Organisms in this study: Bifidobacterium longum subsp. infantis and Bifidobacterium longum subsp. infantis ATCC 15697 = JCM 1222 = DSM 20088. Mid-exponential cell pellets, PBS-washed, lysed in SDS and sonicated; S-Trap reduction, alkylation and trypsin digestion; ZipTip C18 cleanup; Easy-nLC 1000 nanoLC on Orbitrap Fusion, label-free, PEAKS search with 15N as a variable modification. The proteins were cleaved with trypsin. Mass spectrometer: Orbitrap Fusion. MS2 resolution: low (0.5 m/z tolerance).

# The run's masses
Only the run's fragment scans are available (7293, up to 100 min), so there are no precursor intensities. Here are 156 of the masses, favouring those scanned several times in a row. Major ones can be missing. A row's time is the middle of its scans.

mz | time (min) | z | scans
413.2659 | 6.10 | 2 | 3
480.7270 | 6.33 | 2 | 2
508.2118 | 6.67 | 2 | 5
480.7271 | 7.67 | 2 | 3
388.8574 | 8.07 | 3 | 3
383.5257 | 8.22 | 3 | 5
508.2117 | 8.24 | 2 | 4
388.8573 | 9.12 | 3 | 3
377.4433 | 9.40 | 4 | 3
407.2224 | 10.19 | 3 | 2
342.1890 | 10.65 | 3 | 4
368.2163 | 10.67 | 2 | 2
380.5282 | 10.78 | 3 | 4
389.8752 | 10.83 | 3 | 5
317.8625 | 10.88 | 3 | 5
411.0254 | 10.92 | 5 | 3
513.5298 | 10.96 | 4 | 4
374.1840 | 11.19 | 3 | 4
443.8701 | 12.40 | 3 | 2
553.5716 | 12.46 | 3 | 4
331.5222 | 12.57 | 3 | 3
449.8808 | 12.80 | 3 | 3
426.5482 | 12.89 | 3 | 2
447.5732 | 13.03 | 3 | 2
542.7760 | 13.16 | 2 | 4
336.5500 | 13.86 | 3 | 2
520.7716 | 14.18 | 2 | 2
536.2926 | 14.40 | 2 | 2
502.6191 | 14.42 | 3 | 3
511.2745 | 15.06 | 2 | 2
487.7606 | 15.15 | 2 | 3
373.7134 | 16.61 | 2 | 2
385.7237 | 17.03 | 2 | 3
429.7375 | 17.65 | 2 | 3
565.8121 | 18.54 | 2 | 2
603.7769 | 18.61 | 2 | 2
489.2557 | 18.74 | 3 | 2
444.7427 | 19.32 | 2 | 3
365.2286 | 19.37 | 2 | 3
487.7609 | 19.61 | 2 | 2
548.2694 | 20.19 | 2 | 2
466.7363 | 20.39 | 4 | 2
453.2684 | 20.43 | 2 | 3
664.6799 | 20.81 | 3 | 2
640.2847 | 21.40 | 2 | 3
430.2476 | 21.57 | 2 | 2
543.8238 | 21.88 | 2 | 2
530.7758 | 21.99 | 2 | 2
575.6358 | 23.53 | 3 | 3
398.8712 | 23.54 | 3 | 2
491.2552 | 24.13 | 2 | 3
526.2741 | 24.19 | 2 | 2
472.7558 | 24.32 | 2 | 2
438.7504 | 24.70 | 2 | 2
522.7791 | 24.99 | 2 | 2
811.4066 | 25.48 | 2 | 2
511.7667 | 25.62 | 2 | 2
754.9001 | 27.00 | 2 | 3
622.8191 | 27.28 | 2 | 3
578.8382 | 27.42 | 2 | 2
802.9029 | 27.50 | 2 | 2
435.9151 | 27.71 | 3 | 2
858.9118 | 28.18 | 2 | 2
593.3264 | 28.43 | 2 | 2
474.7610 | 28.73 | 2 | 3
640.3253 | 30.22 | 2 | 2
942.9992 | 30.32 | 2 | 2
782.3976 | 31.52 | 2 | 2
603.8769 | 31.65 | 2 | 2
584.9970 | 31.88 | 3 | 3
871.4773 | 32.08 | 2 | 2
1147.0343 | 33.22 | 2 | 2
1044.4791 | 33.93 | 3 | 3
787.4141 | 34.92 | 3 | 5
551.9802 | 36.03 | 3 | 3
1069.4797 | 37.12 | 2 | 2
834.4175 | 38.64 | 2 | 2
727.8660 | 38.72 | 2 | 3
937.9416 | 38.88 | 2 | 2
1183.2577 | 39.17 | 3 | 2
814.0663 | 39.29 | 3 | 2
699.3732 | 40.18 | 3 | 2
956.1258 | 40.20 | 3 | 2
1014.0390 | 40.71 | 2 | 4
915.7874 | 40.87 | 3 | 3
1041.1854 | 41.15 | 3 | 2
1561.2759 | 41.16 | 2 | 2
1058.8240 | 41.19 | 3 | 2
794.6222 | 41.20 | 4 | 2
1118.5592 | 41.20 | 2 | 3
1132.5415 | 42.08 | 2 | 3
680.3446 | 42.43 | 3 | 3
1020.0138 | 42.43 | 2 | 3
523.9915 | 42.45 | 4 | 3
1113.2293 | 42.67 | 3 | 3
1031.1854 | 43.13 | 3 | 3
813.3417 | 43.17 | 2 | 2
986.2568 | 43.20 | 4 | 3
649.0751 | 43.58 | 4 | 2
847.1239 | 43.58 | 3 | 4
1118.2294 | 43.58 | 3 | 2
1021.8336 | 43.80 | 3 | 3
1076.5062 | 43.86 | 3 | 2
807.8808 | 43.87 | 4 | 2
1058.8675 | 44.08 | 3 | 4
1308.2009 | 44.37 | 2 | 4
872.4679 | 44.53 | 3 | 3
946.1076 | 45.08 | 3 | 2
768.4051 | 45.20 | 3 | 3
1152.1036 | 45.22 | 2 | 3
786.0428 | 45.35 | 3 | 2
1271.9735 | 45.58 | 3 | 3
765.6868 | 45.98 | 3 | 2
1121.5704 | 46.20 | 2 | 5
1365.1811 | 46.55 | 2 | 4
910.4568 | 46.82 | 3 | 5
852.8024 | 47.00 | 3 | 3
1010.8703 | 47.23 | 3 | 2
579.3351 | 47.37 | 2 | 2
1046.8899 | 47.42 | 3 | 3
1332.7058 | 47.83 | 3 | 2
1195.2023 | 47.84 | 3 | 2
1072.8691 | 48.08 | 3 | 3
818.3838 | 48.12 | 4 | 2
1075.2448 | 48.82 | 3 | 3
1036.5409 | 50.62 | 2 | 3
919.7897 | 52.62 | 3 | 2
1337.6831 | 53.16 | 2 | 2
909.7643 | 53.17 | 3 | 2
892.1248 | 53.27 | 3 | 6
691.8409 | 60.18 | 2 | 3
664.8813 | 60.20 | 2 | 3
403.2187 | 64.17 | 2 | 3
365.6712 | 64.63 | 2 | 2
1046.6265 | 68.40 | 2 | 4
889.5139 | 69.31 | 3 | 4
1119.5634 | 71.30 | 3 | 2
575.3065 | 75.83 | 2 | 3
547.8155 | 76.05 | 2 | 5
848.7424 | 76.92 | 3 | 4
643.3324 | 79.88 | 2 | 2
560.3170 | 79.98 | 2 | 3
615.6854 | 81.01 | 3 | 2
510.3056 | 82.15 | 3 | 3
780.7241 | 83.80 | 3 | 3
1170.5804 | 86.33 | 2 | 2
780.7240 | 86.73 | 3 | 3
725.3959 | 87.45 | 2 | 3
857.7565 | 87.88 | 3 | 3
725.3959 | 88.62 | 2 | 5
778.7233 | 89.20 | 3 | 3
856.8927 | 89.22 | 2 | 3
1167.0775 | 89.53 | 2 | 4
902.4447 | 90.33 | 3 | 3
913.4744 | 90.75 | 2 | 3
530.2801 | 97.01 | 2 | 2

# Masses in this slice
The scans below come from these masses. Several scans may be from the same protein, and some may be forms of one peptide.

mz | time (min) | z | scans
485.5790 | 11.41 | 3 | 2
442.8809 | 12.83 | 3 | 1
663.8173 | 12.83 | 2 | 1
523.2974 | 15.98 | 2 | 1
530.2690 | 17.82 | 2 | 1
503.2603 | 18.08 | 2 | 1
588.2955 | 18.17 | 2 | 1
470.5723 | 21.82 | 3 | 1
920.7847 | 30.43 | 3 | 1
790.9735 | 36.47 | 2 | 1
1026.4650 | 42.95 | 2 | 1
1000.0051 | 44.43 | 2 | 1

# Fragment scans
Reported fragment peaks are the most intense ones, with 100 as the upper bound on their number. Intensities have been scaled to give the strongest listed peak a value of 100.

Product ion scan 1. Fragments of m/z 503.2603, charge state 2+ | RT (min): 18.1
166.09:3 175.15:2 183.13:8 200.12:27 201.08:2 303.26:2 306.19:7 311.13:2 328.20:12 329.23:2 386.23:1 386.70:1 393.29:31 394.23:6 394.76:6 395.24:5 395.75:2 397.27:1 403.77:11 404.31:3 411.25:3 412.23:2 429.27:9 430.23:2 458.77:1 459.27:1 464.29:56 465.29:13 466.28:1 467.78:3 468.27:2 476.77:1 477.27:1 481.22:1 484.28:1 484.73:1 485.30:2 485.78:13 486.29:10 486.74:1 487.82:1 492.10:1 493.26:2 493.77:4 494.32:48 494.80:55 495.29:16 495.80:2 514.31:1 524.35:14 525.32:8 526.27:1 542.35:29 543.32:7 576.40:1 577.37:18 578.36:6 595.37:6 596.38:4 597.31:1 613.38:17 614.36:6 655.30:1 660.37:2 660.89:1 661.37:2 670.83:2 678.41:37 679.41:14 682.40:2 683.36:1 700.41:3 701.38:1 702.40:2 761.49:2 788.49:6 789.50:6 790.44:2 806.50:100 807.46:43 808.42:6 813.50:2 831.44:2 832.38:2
Candidates, best first:
- AQQTLASMR (very high, 99%)
Ions assigned: y1 at 175.15, y2 at 306.19, y3 at 393.29, y4 at 464.29, y5 at 577.37, y6 at 678.41, y7 at 806.50, y7²⁺ at 403.77, y8²⁺ at 467.78, b2 at 200.12, b3 at 328.20, b4 at 429.27, b5 at 542.35, b6 at 613.38, b7 at 700.41, b8 at 831.44, y7-H2O at 788.49, b2-NH3 at 183.13, b4-H2O at 411.25, b5-H2O at 524.35, b6-H2O at 595.37, b8-H2O at 813.50, precursor-H2O²⁺ at 494.32, y3+i at 394.23, b4+i at 430.23, y4+i at 465.29, b5+i at 543.32, y5+i at 578.36, b6+i at 614.36, y6+i at 679.41, b7+i at 701.38, y7+i at 807.46

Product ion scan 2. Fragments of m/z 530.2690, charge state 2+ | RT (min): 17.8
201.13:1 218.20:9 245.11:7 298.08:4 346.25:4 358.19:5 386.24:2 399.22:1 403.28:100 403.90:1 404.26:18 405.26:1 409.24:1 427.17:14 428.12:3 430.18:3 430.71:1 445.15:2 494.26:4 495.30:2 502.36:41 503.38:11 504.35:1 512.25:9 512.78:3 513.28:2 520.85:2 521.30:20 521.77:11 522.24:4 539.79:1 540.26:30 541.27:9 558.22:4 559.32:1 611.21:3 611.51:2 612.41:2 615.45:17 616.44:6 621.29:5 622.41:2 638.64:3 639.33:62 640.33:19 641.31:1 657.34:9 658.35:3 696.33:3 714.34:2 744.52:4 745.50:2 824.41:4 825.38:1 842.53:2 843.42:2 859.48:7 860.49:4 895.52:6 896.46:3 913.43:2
Candidates, best first:
- EADELVGQAK (very high, 99%)
Ions assigned: y2 at 218.20, y3 at 346.25, y4 at 403.28, y5 at 502.36, y6 at 615.45, y7 at 744.52, y8 at 859.48, b5 at 558.22, b6 at 657.34, b7 at 714.34, b9 at 913.43, b3-H2O at 298.08, b4-H2O at 427.17, b5-H2O at 540.26, b6-H2O at 639.33, b7-H2O at 696.33, b8-H2O at 824.41, b9-H2O at 895.52, precursor-H2O²⁺ at 521.30, b4-H2O+i at 428.12, y5+i at 503.38, b5-H2O+i at 541.27, b5+i at 559.32, y6+i at 616.44, b6-H2O+i at 640.33, b6+i at 658.35, y7+i at 745.50, y8+i at 860.49

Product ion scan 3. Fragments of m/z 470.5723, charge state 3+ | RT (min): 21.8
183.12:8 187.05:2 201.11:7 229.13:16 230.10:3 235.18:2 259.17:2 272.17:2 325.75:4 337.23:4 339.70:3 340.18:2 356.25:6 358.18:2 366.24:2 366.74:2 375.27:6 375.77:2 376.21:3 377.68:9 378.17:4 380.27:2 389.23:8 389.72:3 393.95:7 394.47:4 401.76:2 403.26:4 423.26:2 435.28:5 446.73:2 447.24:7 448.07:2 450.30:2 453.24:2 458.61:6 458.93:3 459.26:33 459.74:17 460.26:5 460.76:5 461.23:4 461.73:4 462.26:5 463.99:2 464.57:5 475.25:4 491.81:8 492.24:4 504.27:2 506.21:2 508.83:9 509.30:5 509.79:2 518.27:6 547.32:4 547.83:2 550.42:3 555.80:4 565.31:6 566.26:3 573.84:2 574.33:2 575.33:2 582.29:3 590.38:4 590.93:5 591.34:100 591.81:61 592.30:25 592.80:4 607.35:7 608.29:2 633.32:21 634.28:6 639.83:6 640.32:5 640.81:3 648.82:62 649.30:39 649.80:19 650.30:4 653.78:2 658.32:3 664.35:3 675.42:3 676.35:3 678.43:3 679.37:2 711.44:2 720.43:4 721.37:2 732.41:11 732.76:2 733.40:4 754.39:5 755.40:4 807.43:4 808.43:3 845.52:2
Candidates, best first:
- LDAQHIVDDANAK (very high, 99%)
Ions assigned: y4 at 403.26, y5 at 518.27, y6 at 633.32, y7 at 732.41, y11²⁺ at 591.34, y12²⁺ at 648.82, b2 at 229.13, b5 at 565.31, b6 at 678.43, b5+i at 566.26, y6+i at 634.28, b6+i at 679.37

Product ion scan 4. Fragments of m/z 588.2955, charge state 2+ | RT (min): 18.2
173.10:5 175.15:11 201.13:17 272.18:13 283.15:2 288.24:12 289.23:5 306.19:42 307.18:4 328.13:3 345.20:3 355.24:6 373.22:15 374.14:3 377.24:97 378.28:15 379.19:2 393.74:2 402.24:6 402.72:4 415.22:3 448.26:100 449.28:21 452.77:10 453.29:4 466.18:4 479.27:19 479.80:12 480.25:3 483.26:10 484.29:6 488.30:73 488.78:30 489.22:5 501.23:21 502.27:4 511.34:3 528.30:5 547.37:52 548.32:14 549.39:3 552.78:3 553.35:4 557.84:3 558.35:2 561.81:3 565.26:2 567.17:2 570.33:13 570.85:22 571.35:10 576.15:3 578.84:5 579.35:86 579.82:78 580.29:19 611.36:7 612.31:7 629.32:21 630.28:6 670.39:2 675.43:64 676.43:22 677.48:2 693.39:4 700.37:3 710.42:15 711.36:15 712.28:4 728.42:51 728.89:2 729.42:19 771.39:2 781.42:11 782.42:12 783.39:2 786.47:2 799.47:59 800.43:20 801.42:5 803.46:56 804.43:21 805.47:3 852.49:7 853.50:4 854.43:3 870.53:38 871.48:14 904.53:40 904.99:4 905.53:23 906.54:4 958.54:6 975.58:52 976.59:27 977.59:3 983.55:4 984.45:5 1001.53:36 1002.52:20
Candidates, best first:
- AEATQQVAAMR (very high, 99%)
Ions assigned: y1 at 175.15, y2 at 306.19, y3 at 377.24, y4 at 448.26, y5 at 547.37, y6 at 675.43, y7 at 803.46, y8 at 904.53, y8²⁺ at 452.77, y9 at 975.58, y9²⁺ at 488.30, b2 at 201.13, b3 at 272.18, b4 at 373.22, b5 at 501.23, b6 at 629.32, b7 at 728.42, b8 at 799.47, b9 at 870.53, b10 at 1001.53, y2-H2O at 288.24, y7-NH3 at 786.47, y9-NH3 at 958.54, b4-H2O at 355.24, b5-H2O at 483.26, b6-H2O at 611.36, b7-H2O at 710.42, b7-NH3 at 711.36, b8-H2O at 781.42, b8-NH3 at 782.42, b9-H2O at 852.49, b10-H2O at 983.55, b10-NH3 at 984.45, a2 at 173.10, a4 at 345.20, a7 at 700.37, precursor-H2O²⁺ at 579.35, b4+i at 374.14, y3+i at 378.28, y4+i at 449.28, b5+i at 502.27, y5+i at 548.32, b6+i at 630.28, y6+i at 676.43, b7-NH3+i at 712.28, b8-NH3+i at 783.39, b8+i at 800.43, y7+i at 804.43, b9+i at 871.48, y9+i at 976.59, b10+i at 1002.52

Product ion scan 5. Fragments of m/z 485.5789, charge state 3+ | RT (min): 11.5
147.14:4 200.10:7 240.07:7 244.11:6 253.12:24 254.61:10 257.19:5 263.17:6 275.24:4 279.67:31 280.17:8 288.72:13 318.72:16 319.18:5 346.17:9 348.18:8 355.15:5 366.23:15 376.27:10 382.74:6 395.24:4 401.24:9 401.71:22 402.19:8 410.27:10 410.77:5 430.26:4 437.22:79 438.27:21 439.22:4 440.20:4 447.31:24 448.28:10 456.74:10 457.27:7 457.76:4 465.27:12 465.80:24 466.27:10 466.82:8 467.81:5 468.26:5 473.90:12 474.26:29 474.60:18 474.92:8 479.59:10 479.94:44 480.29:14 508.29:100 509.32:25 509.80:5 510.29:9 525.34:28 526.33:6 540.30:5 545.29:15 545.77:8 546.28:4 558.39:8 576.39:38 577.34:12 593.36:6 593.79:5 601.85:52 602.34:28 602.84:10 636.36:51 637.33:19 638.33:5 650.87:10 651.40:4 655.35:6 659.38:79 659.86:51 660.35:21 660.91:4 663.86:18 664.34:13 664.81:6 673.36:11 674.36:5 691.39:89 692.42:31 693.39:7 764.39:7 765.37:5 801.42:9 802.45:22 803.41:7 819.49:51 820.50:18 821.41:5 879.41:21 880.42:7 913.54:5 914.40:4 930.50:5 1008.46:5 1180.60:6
Candidates, best first:
- HDIAAQQDEATKK (very high, 99%)
Ions assigned: y1 at 147.14, y2 at 275.24, y3 at 376.27, y4 at 447.31, y5 at 576.39, y5²⁺ at 288.72, y6 at 691.39, y6²⁺ at 346.17, y7 at 819.49, y7²⁺ at 410.27, y8²⁺ at 474.26, y9²⁺ at 509.80, y10²⁺ at 545.29, y11²⁺ at 601.85, y12²⁺ at 659.38, b2 at 253.12, b3 at 366.23, b4 at 437.22, b5 at 508.29, b5²⁺ at 254.61, b6 at 636.36, b6²⁺ at 318.72, b7 at 764.39, b7²⁺ at 382.74, b8 at 879.41, b9 at 1008.46, b10²⁺ at 540.30, b11 at 1180.60, y2-H2O at 257.19, y4-NH3 at 430.26, y5-H2O at 558.39, y6-H2O at 673.36, y7-H2O at 801.42, y7-NH3 at 802.45, y8-NH3 at 930.50, y8-H2O²⁺ at 465.27, b3-H2O at 348.18, precursor-H2O³⁺ at 479.94, b4+i at 438.27, b5+i at 509.32, y5+i at 577.34, b6+i at 637.33, y6+i at 692.42, y7-NH3+i at 803.41, y7+i at 820.50, b8+i at 880.42

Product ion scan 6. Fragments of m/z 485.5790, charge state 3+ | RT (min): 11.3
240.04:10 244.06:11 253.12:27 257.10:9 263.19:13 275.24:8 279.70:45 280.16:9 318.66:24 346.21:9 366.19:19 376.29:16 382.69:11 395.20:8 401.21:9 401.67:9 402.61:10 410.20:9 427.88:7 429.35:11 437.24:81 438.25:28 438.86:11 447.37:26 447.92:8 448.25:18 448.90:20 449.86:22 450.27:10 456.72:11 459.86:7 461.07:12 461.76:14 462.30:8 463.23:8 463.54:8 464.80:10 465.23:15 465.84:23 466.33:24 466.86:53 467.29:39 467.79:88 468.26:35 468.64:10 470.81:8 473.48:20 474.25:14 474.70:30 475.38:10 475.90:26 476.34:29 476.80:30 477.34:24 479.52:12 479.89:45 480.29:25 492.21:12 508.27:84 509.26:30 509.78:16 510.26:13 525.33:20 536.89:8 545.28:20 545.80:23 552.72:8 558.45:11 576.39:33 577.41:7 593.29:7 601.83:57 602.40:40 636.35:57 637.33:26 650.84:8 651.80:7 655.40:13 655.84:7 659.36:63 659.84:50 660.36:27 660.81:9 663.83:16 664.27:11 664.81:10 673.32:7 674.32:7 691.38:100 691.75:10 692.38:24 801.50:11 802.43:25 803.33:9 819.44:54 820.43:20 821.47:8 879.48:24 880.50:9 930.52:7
The same precursor as scan 5 and at about the same time. The peaks in common include scan 5's y6²⁺, y7, y7²⁺, y8²⁺, y9²⁺, y10²⁺, y11²⁺ and y12²⁺.
Candidates, best first:
- HDIAAQQDEATKK (very high, 99%)
Ions assigned: y2 at 275.24, y3 at 376.29, y4 at 447.37, y5 at 576.39, y6 at 691.38, y6²⁺ at 346.21, y7 at 819.44, y7²⁺ at 410.20, y8²⁺ at 474.70, y9²⁺ at 509.78, y10²⁺ at 545.28, y11²⁺ at 601.83, y12²⁺ at 659.36, b2 at 253.12, b3 at 366.19, b4 at 437.24, b5 at 508.27, b6 at 636.35, b6²⁺ at 318.66, b7²⁺ at 382.69, b8 at 879.48, y4-H2O at 429.35, y6-NH3 at 674.32, y8-NH3 at 930.52, precursor-H2O³⁺ at 479.89, b4+i at 438.25, b5+i at 509.26, y5+i at 577.41, b6+i at 637.33, y7+i at 820.43, b8+i at 880.50

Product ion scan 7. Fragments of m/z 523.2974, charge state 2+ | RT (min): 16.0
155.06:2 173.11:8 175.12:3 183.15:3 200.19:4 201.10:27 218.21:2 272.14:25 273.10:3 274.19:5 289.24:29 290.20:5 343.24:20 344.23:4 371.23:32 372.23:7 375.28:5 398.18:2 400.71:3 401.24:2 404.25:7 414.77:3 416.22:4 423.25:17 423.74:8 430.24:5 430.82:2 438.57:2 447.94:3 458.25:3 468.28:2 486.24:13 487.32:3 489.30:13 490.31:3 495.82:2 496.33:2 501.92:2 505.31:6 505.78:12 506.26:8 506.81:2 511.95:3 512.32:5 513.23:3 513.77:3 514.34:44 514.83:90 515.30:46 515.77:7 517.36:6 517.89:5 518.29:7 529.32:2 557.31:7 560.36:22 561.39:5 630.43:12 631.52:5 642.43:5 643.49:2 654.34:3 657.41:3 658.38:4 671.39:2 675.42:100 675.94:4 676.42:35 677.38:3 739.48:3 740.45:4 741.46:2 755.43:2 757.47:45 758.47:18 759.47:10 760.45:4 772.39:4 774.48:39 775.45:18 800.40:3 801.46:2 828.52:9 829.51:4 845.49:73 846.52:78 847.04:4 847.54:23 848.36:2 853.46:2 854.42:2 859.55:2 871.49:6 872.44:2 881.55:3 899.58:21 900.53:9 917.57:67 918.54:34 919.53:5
Candidates, best first:
- KASEIIDAAK (very high, 99%)
Ions assigned: y2 at 218.21, y3 at 289.24, y4 at 404.25, y5 at 517.36, y6 at 630.43, y7 at 759.47, y8 at 846.52, y9 at 917.57, b4 at 416.22, b5 at 529.32, b6 at 642.43, b7 at 757.47, b8 at 828.52, b9 at 899.58, y2-NH3 at 201.10, y3-NH3 at 272.14, b2-NH3 at 183.15, b4-H2O at 398.18, b5-NH3 at 512.32, b7-H2O at 739.48, b7-NH3 at 740.45, b9-H2O at 881.55, precursor-H2O²⁺ at 514.34, y6+i at 631.52, b6+i at 643.49, b7+i at 758.47, y7+i at 760.45, y9+i at 918.54

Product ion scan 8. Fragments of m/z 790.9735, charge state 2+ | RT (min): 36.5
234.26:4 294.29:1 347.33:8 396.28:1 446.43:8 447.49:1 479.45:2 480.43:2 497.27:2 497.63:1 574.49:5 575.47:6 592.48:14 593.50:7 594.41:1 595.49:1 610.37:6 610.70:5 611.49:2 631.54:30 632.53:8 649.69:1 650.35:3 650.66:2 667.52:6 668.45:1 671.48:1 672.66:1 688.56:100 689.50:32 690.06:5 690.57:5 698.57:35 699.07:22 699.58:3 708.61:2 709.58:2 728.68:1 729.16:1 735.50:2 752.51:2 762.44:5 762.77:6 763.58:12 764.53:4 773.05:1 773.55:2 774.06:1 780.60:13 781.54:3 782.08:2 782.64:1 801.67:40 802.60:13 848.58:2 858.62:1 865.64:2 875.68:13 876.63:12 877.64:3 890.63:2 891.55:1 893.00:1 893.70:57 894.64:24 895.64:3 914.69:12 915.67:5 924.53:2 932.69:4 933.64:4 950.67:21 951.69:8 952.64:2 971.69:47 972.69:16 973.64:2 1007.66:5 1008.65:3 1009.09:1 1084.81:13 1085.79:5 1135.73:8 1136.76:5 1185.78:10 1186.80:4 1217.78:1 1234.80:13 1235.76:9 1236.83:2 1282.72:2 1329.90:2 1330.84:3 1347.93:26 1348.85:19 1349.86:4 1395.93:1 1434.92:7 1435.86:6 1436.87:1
Candidates, best first:
- ANPLTLGILGGQVLSK (very high, 99%)
Ions assigned: y2 at 234.26, y3 at 347.33, y4 at 446.43, y5 at 574.49, y6 at 631.54, y7 at 688.56, y8 at 801.67, y9 at 914.69, y10 at 971.69, y11 at 1084.81, y12 at 1185.78, y14²⁺ at 698.57, b5 at 497.27, b6 at 610.37, b7 at 667.52, b8 at 780.60, b9 at 893.70, b10 at 950.67, b11 at 1007.66, b12 at 1135.73, b13 at 1234.80, b14 at 1347.93, b15 at 1434.92, b5-NH3 at 480.43, b6-H2O at 592.48, b8-NH3 at 763.58, b9-H2O at 875.68, b10-H2O at 932.69, b14-NH3 at 1330.84, a9 at 865.64, precursor-H2O²⁺ at 782.08, y4+i at 447.49, y6+i at 632.53, b7+i at 668.45, y7+i at 689.50, b8-NH3+i at 764.53, b8+i at 781.54, y8+i at 802.60, b9+i at 894.64, y9+i at 915.67, b10+i at 951.69, y10+i at 972.69, b11+i at 1008.65, y11+i at 1085.79, b12+i at 1136.76, y12+i at 1186.80, b13+i at 1235.76, b14+i at 1348.85, b15+i at 1435.86

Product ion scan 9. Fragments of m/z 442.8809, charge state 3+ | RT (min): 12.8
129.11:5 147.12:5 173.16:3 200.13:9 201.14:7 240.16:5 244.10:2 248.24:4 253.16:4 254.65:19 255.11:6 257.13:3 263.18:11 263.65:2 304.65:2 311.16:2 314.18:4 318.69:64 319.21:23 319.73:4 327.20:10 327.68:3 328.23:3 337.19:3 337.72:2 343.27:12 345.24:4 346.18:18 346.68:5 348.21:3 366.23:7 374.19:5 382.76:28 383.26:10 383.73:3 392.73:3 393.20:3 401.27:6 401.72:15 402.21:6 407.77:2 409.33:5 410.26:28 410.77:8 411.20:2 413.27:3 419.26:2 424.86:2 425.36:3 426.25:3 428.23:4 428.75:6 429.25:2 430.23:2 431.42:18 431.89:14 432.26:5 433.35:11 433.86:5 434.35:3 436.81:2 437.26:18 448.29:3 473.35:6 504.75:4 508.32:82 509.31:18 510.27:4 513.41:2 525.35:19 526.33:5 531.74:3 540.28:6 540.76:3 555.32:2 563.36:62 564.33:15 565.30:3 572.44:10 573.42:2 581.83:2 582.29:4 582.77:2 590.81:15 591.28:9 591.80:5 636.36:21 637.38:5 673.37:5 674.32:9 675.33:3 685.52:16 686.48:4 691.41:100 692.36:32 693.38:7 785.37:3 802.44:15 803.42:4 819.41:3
Compared with scan 5, the neutral mass is about 128.09 Da lighter. Recurring here: scan 5's b3, b4, b5, b5²⁺, b6, b6²⁺, b7²⁺ and y1. Moved by the same mass: scan 5's y3 to 248.24 (y2 here), y4 to 319.21 (y3 here), y5 to 448.29 (y4 here), y6 to 563.36 (y5 here), y7 to 691.41 (y6 here).
Candidates, best first:
- HDIAAQQDEATK (very high, 99%)
Ions assigned: y1 at 147.12, y2 at 248.24, y3 at 319.21, y4 at 448.29, y5 at 563.36, y6 at 691.41, y6²⁺ at 346.18, y7 at 819.41, y7²⁺ at 410.26, b2 at 253.16, b3 at 366.23, b4 at 437.26, b5 at 508.32, b5²⁺ at 254.65, b6 at 636.36, b6²⁺ at 318.69, b7²⁺ at 382.76, b11²⁺ at 590.81, y6-NH3 at 674.32, y7-NH3 at 802.44, b3-H2O at 348.21, b4-H2O at 419.26, b8-H2O²⁺ at 431.42, b5+i at 509.31, y5+i at 564.33, b6+i at 637.38, y6-NH3+i at 675.33, y6+i at 692.36, y7-NH3+i at 803.42

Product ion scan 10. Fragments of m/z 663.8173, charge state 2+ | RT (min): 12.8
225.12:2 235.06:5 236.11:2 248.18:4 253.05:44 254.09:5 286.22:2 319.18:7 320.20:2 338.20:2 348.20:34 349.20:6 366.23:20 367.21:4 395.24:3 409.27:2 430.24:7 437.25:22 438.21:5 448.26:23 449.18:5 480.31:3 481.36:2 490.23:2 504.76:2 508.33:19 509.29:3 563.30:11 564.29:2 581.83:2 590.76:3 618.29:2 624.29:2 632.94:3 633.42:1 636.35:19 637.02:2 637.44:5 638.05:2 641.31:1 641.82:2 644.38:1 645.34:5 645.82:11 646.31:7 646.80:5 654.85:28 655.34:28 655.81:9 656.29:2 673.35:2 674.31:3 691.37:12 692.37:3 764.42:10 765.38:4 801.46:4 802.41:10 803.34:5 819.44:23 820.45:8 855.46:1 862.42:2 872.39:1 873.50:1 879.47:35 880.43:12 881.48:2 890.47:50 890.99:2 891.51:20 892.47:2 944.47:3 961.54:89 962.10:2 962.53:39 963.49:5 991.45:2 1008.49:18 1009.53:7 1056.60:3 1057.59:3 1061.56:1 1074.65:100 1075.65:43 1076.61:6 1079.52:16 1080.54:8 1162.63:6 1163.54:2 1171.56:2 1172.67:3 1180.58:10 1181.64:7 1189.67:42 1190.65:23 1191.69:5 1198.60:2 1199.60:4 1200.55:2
Same neutral mass as scan 9, in a different charge state and at about the same time. The peaks in common include that scan's b5, b6, y2, y3, y4, y5, y6 and y7.
Candidates, best first:
- HDIAAQQDEATK (very high, 99%)
Ions assigned: y2 at 248.18, y3 at 319.18, y4 at 448.26, y5 at 563.30, y6 at 691.37, y7 at 819.44, y8 at 890.47, y9 at 961.54, y10 at 1074.65, y11 at 1189.67, b2 at 253.05, b3 at 366.23, b4 at 437.25, b5 at 508.33, b6 at 636.35, b7 at 764.42, b8 at 879.47, b9 at 1008.49, b10 at 1079.52, b11 at 1180.58, y4-H2O at 430.24, y6-H2O at 673.35, y6-NH3 at 674.31, y7-H2O at 801.46, y7-NH3 at 802.41, y9-NH3 at 944.47, y10-H2O at 1056.60, y10-NH3 at 1057.59, y11-H2O at 1171.56, y11-NH3 at 1172.67, b2-H2O at 235.06, b3-H2O at 348.20, b5-H2O at 490.23, b11-H2O at 1162.63, a3 at 338.20, a5 at 480.31, precursor-H2O²⁺ at 654.85, b3+i at 367.21, b4+i at 438.21, y4+i at 449.18, b5+i at 509.29, y5+i at 564.29, y6+i at 692.37, b7+i at 765.38, y7-NH3+i at 803.34, y7+i at 820.45, b8+i at 880.43, b9+i at 1009.53, y10+i at 1075.65, b10+i at 1080.54, b11+i at 1181.64, y11+i at 1190.65

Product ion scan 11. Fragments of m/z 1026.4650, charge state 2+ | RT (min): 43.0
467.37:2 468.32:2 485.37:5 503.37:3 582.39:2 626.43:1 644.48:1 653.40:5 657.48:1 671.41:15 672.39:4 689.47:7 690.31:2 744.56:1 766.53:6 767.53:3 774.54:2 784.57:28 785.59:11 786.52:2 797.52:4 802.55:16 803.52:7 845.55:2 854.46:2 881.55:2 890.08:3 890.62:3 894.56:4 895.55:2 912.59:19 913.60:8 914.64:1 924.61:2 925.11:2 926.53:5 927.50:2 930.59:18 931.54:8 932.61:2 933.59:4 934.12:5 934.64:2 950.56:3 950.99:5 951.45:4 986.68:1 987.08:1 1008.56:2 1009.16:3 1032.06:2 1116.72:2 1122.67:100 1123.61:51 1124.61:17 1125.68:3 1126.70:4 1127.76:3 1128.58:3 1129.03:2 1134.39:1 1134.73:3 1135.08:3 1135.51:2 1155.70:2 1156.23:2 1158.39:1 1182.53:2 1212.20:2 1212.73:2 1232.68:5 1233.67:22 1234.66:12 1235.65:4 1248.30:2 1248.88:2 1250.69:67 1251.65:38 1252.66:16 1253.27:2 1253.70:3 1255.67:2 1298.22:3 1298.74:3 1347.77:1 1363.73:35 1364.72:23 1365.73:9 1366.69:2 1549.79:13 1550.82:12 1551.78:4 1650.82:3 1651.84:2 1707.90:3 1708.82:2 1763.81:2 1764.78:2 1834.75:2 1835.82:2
Candidates, best first:
- DASAGTWIQPVEDMC[+45.9877]LAAK (high, 90%)
Ions assigned: y7 at 797.52, y8 at 926.53, y10 at 1122.67, y11 at 1250.69, y12 at 1363.73, y13 at 1549.79, y15 at 1707.90, y16²⁺ at 890.08, y17²⁺ at 933.59, b6 at 503.37, b7 at 689.47, b8 at 802.55, b9 at 930.59, b11 at 1126.70, y11-H2O at 1232.68, y11-NH3 at 1233.67, y13-H2O²⁺ at 766.53, y17-H2O²⁺ at 924.61, b6-H2O at 485.37, b7-H2O at 671.41, b8-H2O at 784.57, b9-H2O at 912.59, b7+i at 690.31, b8-H2O+i at 785.59, b8+i at 803.52, y8+i at 927.50, b9+i at 931.54, y10+i at 1123.61, b11+i at 1127.76, y11-NH3+i at 1234.66, y11+i at 1251.65, y12+i at 1364.72, y13+i at 1550.82, y15+i at 1708.82

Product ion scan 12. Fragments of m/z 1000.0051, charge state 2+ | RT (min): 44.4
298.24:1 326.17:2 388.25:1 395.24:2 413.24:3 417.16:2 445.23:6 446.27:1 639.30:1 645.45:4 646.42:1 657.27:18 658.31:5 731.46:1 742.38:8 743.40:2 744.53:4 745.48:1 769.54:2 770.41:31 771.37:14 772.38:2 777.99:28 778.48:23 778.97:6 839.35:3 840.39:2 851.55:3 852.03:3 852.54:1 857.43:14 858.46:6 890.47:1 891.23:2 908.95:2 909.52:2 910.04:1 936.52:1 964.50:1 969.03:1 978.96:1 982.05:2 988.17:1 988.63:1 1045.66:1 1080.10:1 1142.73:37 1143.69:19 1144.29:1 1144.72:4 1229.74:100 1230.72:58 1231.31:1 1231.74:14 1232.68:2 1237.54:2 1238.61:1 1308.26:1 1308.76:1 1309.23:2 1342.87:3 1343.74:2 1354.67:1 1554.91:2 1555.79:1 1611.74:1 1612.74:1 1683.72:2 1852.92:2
Candidates, best first:
- [Gln->pyro-Glu]-QADFPDISPSTIVDAAAGLK (very high, 99%)
Ions assigned: y7 at 645.45, y8 at 744.53, y12 at 1142.73, y13 at 1229.74, y14 at 1342.87, y16²⁺ at 777.99, y17²⁺ at 851.55, y18²⁺ at 908.95, b4 at 445.23, b6 at 657.27, b7 at 770.41, b8 at 857.43, b13 at 1354.67, b19 at 1852.92, b8-H2O at 839.35, b12-H2O at 1237.54, a4 at 417.16, a7 at 742.38, b4+i at 446.27, y7+i at 646.42, b6+i at 658.31, y8+i at 745.48, b7+i at 771.37, b8+i at 858.46, y12+i at 1143.69, y13+i at 1230.72, y14+i at 1343.74

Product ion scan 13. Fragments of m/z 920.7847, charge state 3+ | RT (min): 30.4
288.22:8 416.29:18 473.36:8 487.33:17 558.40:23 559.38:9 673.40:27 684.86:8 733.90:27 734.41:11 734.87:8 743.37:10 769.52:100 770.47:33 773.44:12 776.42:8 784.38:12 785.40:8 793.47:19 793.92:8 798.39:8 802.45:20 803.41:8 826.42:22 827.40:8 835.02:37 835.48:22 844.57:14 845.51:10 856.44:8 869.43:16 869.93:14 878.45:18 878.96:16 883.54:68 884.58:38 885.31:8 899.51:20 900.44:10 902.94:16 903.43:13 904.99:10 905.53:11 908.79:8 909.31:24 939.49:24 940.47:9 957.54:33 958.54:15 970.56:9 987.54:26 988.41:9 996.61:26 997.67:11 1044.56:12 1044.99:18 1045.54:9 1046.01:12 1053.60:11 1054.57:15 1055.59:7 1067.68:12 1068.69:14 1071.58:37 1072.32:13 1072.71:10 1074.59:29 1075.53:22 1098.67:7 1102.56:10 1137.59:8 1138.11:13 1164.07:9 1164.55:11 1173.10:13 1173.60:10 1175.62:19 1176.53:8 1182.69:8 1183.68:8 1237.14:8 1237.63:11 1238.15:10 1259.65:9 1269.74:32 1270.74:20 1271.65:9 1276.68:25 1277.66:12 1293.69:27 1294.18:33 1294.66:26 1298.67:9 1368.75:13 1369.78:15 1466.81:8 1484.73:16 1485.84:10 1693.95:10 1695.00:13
Candidates, best first:
- AASILTNANNQAESVTTSANEDAAQLR (very high, 99%)
Ions assigned: y2 at 288.22, y3 at 416.29, y4 at 487.33, y5 at 558.40, y6 at 673.40, y7 at 802.45, y9 at 987.54, y10 at 1074.59, y11 at 1175.62, y12 at 1276.68, b9 at 856.44, b10 at 970.56, b11 at 1098.67, b13 at 1298.67, b15 at 1484.73, b16²⁺ at 793.47, b21²⁺ at 1044.56, b23²⁺ at 1137.59, b24²⁺ at 1173.10, b25²⁺ at 1237.14, b26²⁺ at 1293.69, y8-NH3 at 899.51, y12-NH3 at 1259.65, b15-H2O at 1466.81, b15-H2O²⁺ at 733.90, b17-H2O²⁺ at 835.02, b18-H2O²⁺ at 878.45, b24-H2O²⁺ at 1164.07, y5+i at 559.38, y7+i at 803.41, y8-NH3+i at 900.44, y9+i at 988.41, y10+i at 1075.53, y11+i at 1176.53, y12+i at 1277.66, b15+i at 1485.84

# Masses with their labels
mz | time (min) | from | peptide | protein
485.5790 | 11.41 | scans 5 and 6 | HDIAAQQDEATKK | Cell division protein (B7GMX3)
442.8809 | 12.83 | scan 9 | HDIAAQQDEATK | Cell division protein (B7GMX3)
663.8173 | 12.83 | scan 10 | HDIAAQQDEATK | Cell division protein (B7GMX3)
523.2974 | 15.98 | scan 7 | KASEIIDAAK | Cell division protein (B7GMX3)
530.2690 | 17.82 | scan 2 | EADELVGQAK | Cell division protein (B7GMX3)
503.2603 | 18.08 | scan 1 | AQQTLASMR | Cell division protein (B7GMX3)
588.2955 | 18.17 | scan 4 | AEATQQVAAMR | Cell division protein (B7GMX3)
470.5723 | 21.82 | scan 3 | LDAQHIVDDANAK | Cell division protein (B7GMX3)
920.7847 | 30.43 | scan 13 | AASILTNANNQAESVTTSANEDAAQLR | Cell division protein (B7GMX3)
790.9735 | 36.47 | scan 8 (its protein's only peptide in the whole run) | ANPLTLGILGGQVLSK | Extracellular solute-binding protein, family 5 (B7GSK5) (rests on one peptide)
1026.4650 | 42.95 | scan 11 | DASAGTWIQPVEDMC[+45.9877]LAAK | murC
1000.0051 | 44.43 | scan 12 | [Gln->pyro-Glu]-QADFPDISPSTIVDAAAGLK | murC

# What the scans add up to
- Scans 1, 2, 3, 4, 5, 6, 7, 9, 10 and 13: 8 peptides of Cell division protein (Blon_0355, B7GMX3). These scans cover residues 31-39, 118-157, 202-212, 258-267, 297-309 and 327-336 of its 519 residues.
- Scans 11 and 12: 2 peptides of UDP-N-acetylmuramate--L-alanine ligase (murC, B7GQ79). These scans cover residues 435-473 of its 512 residues.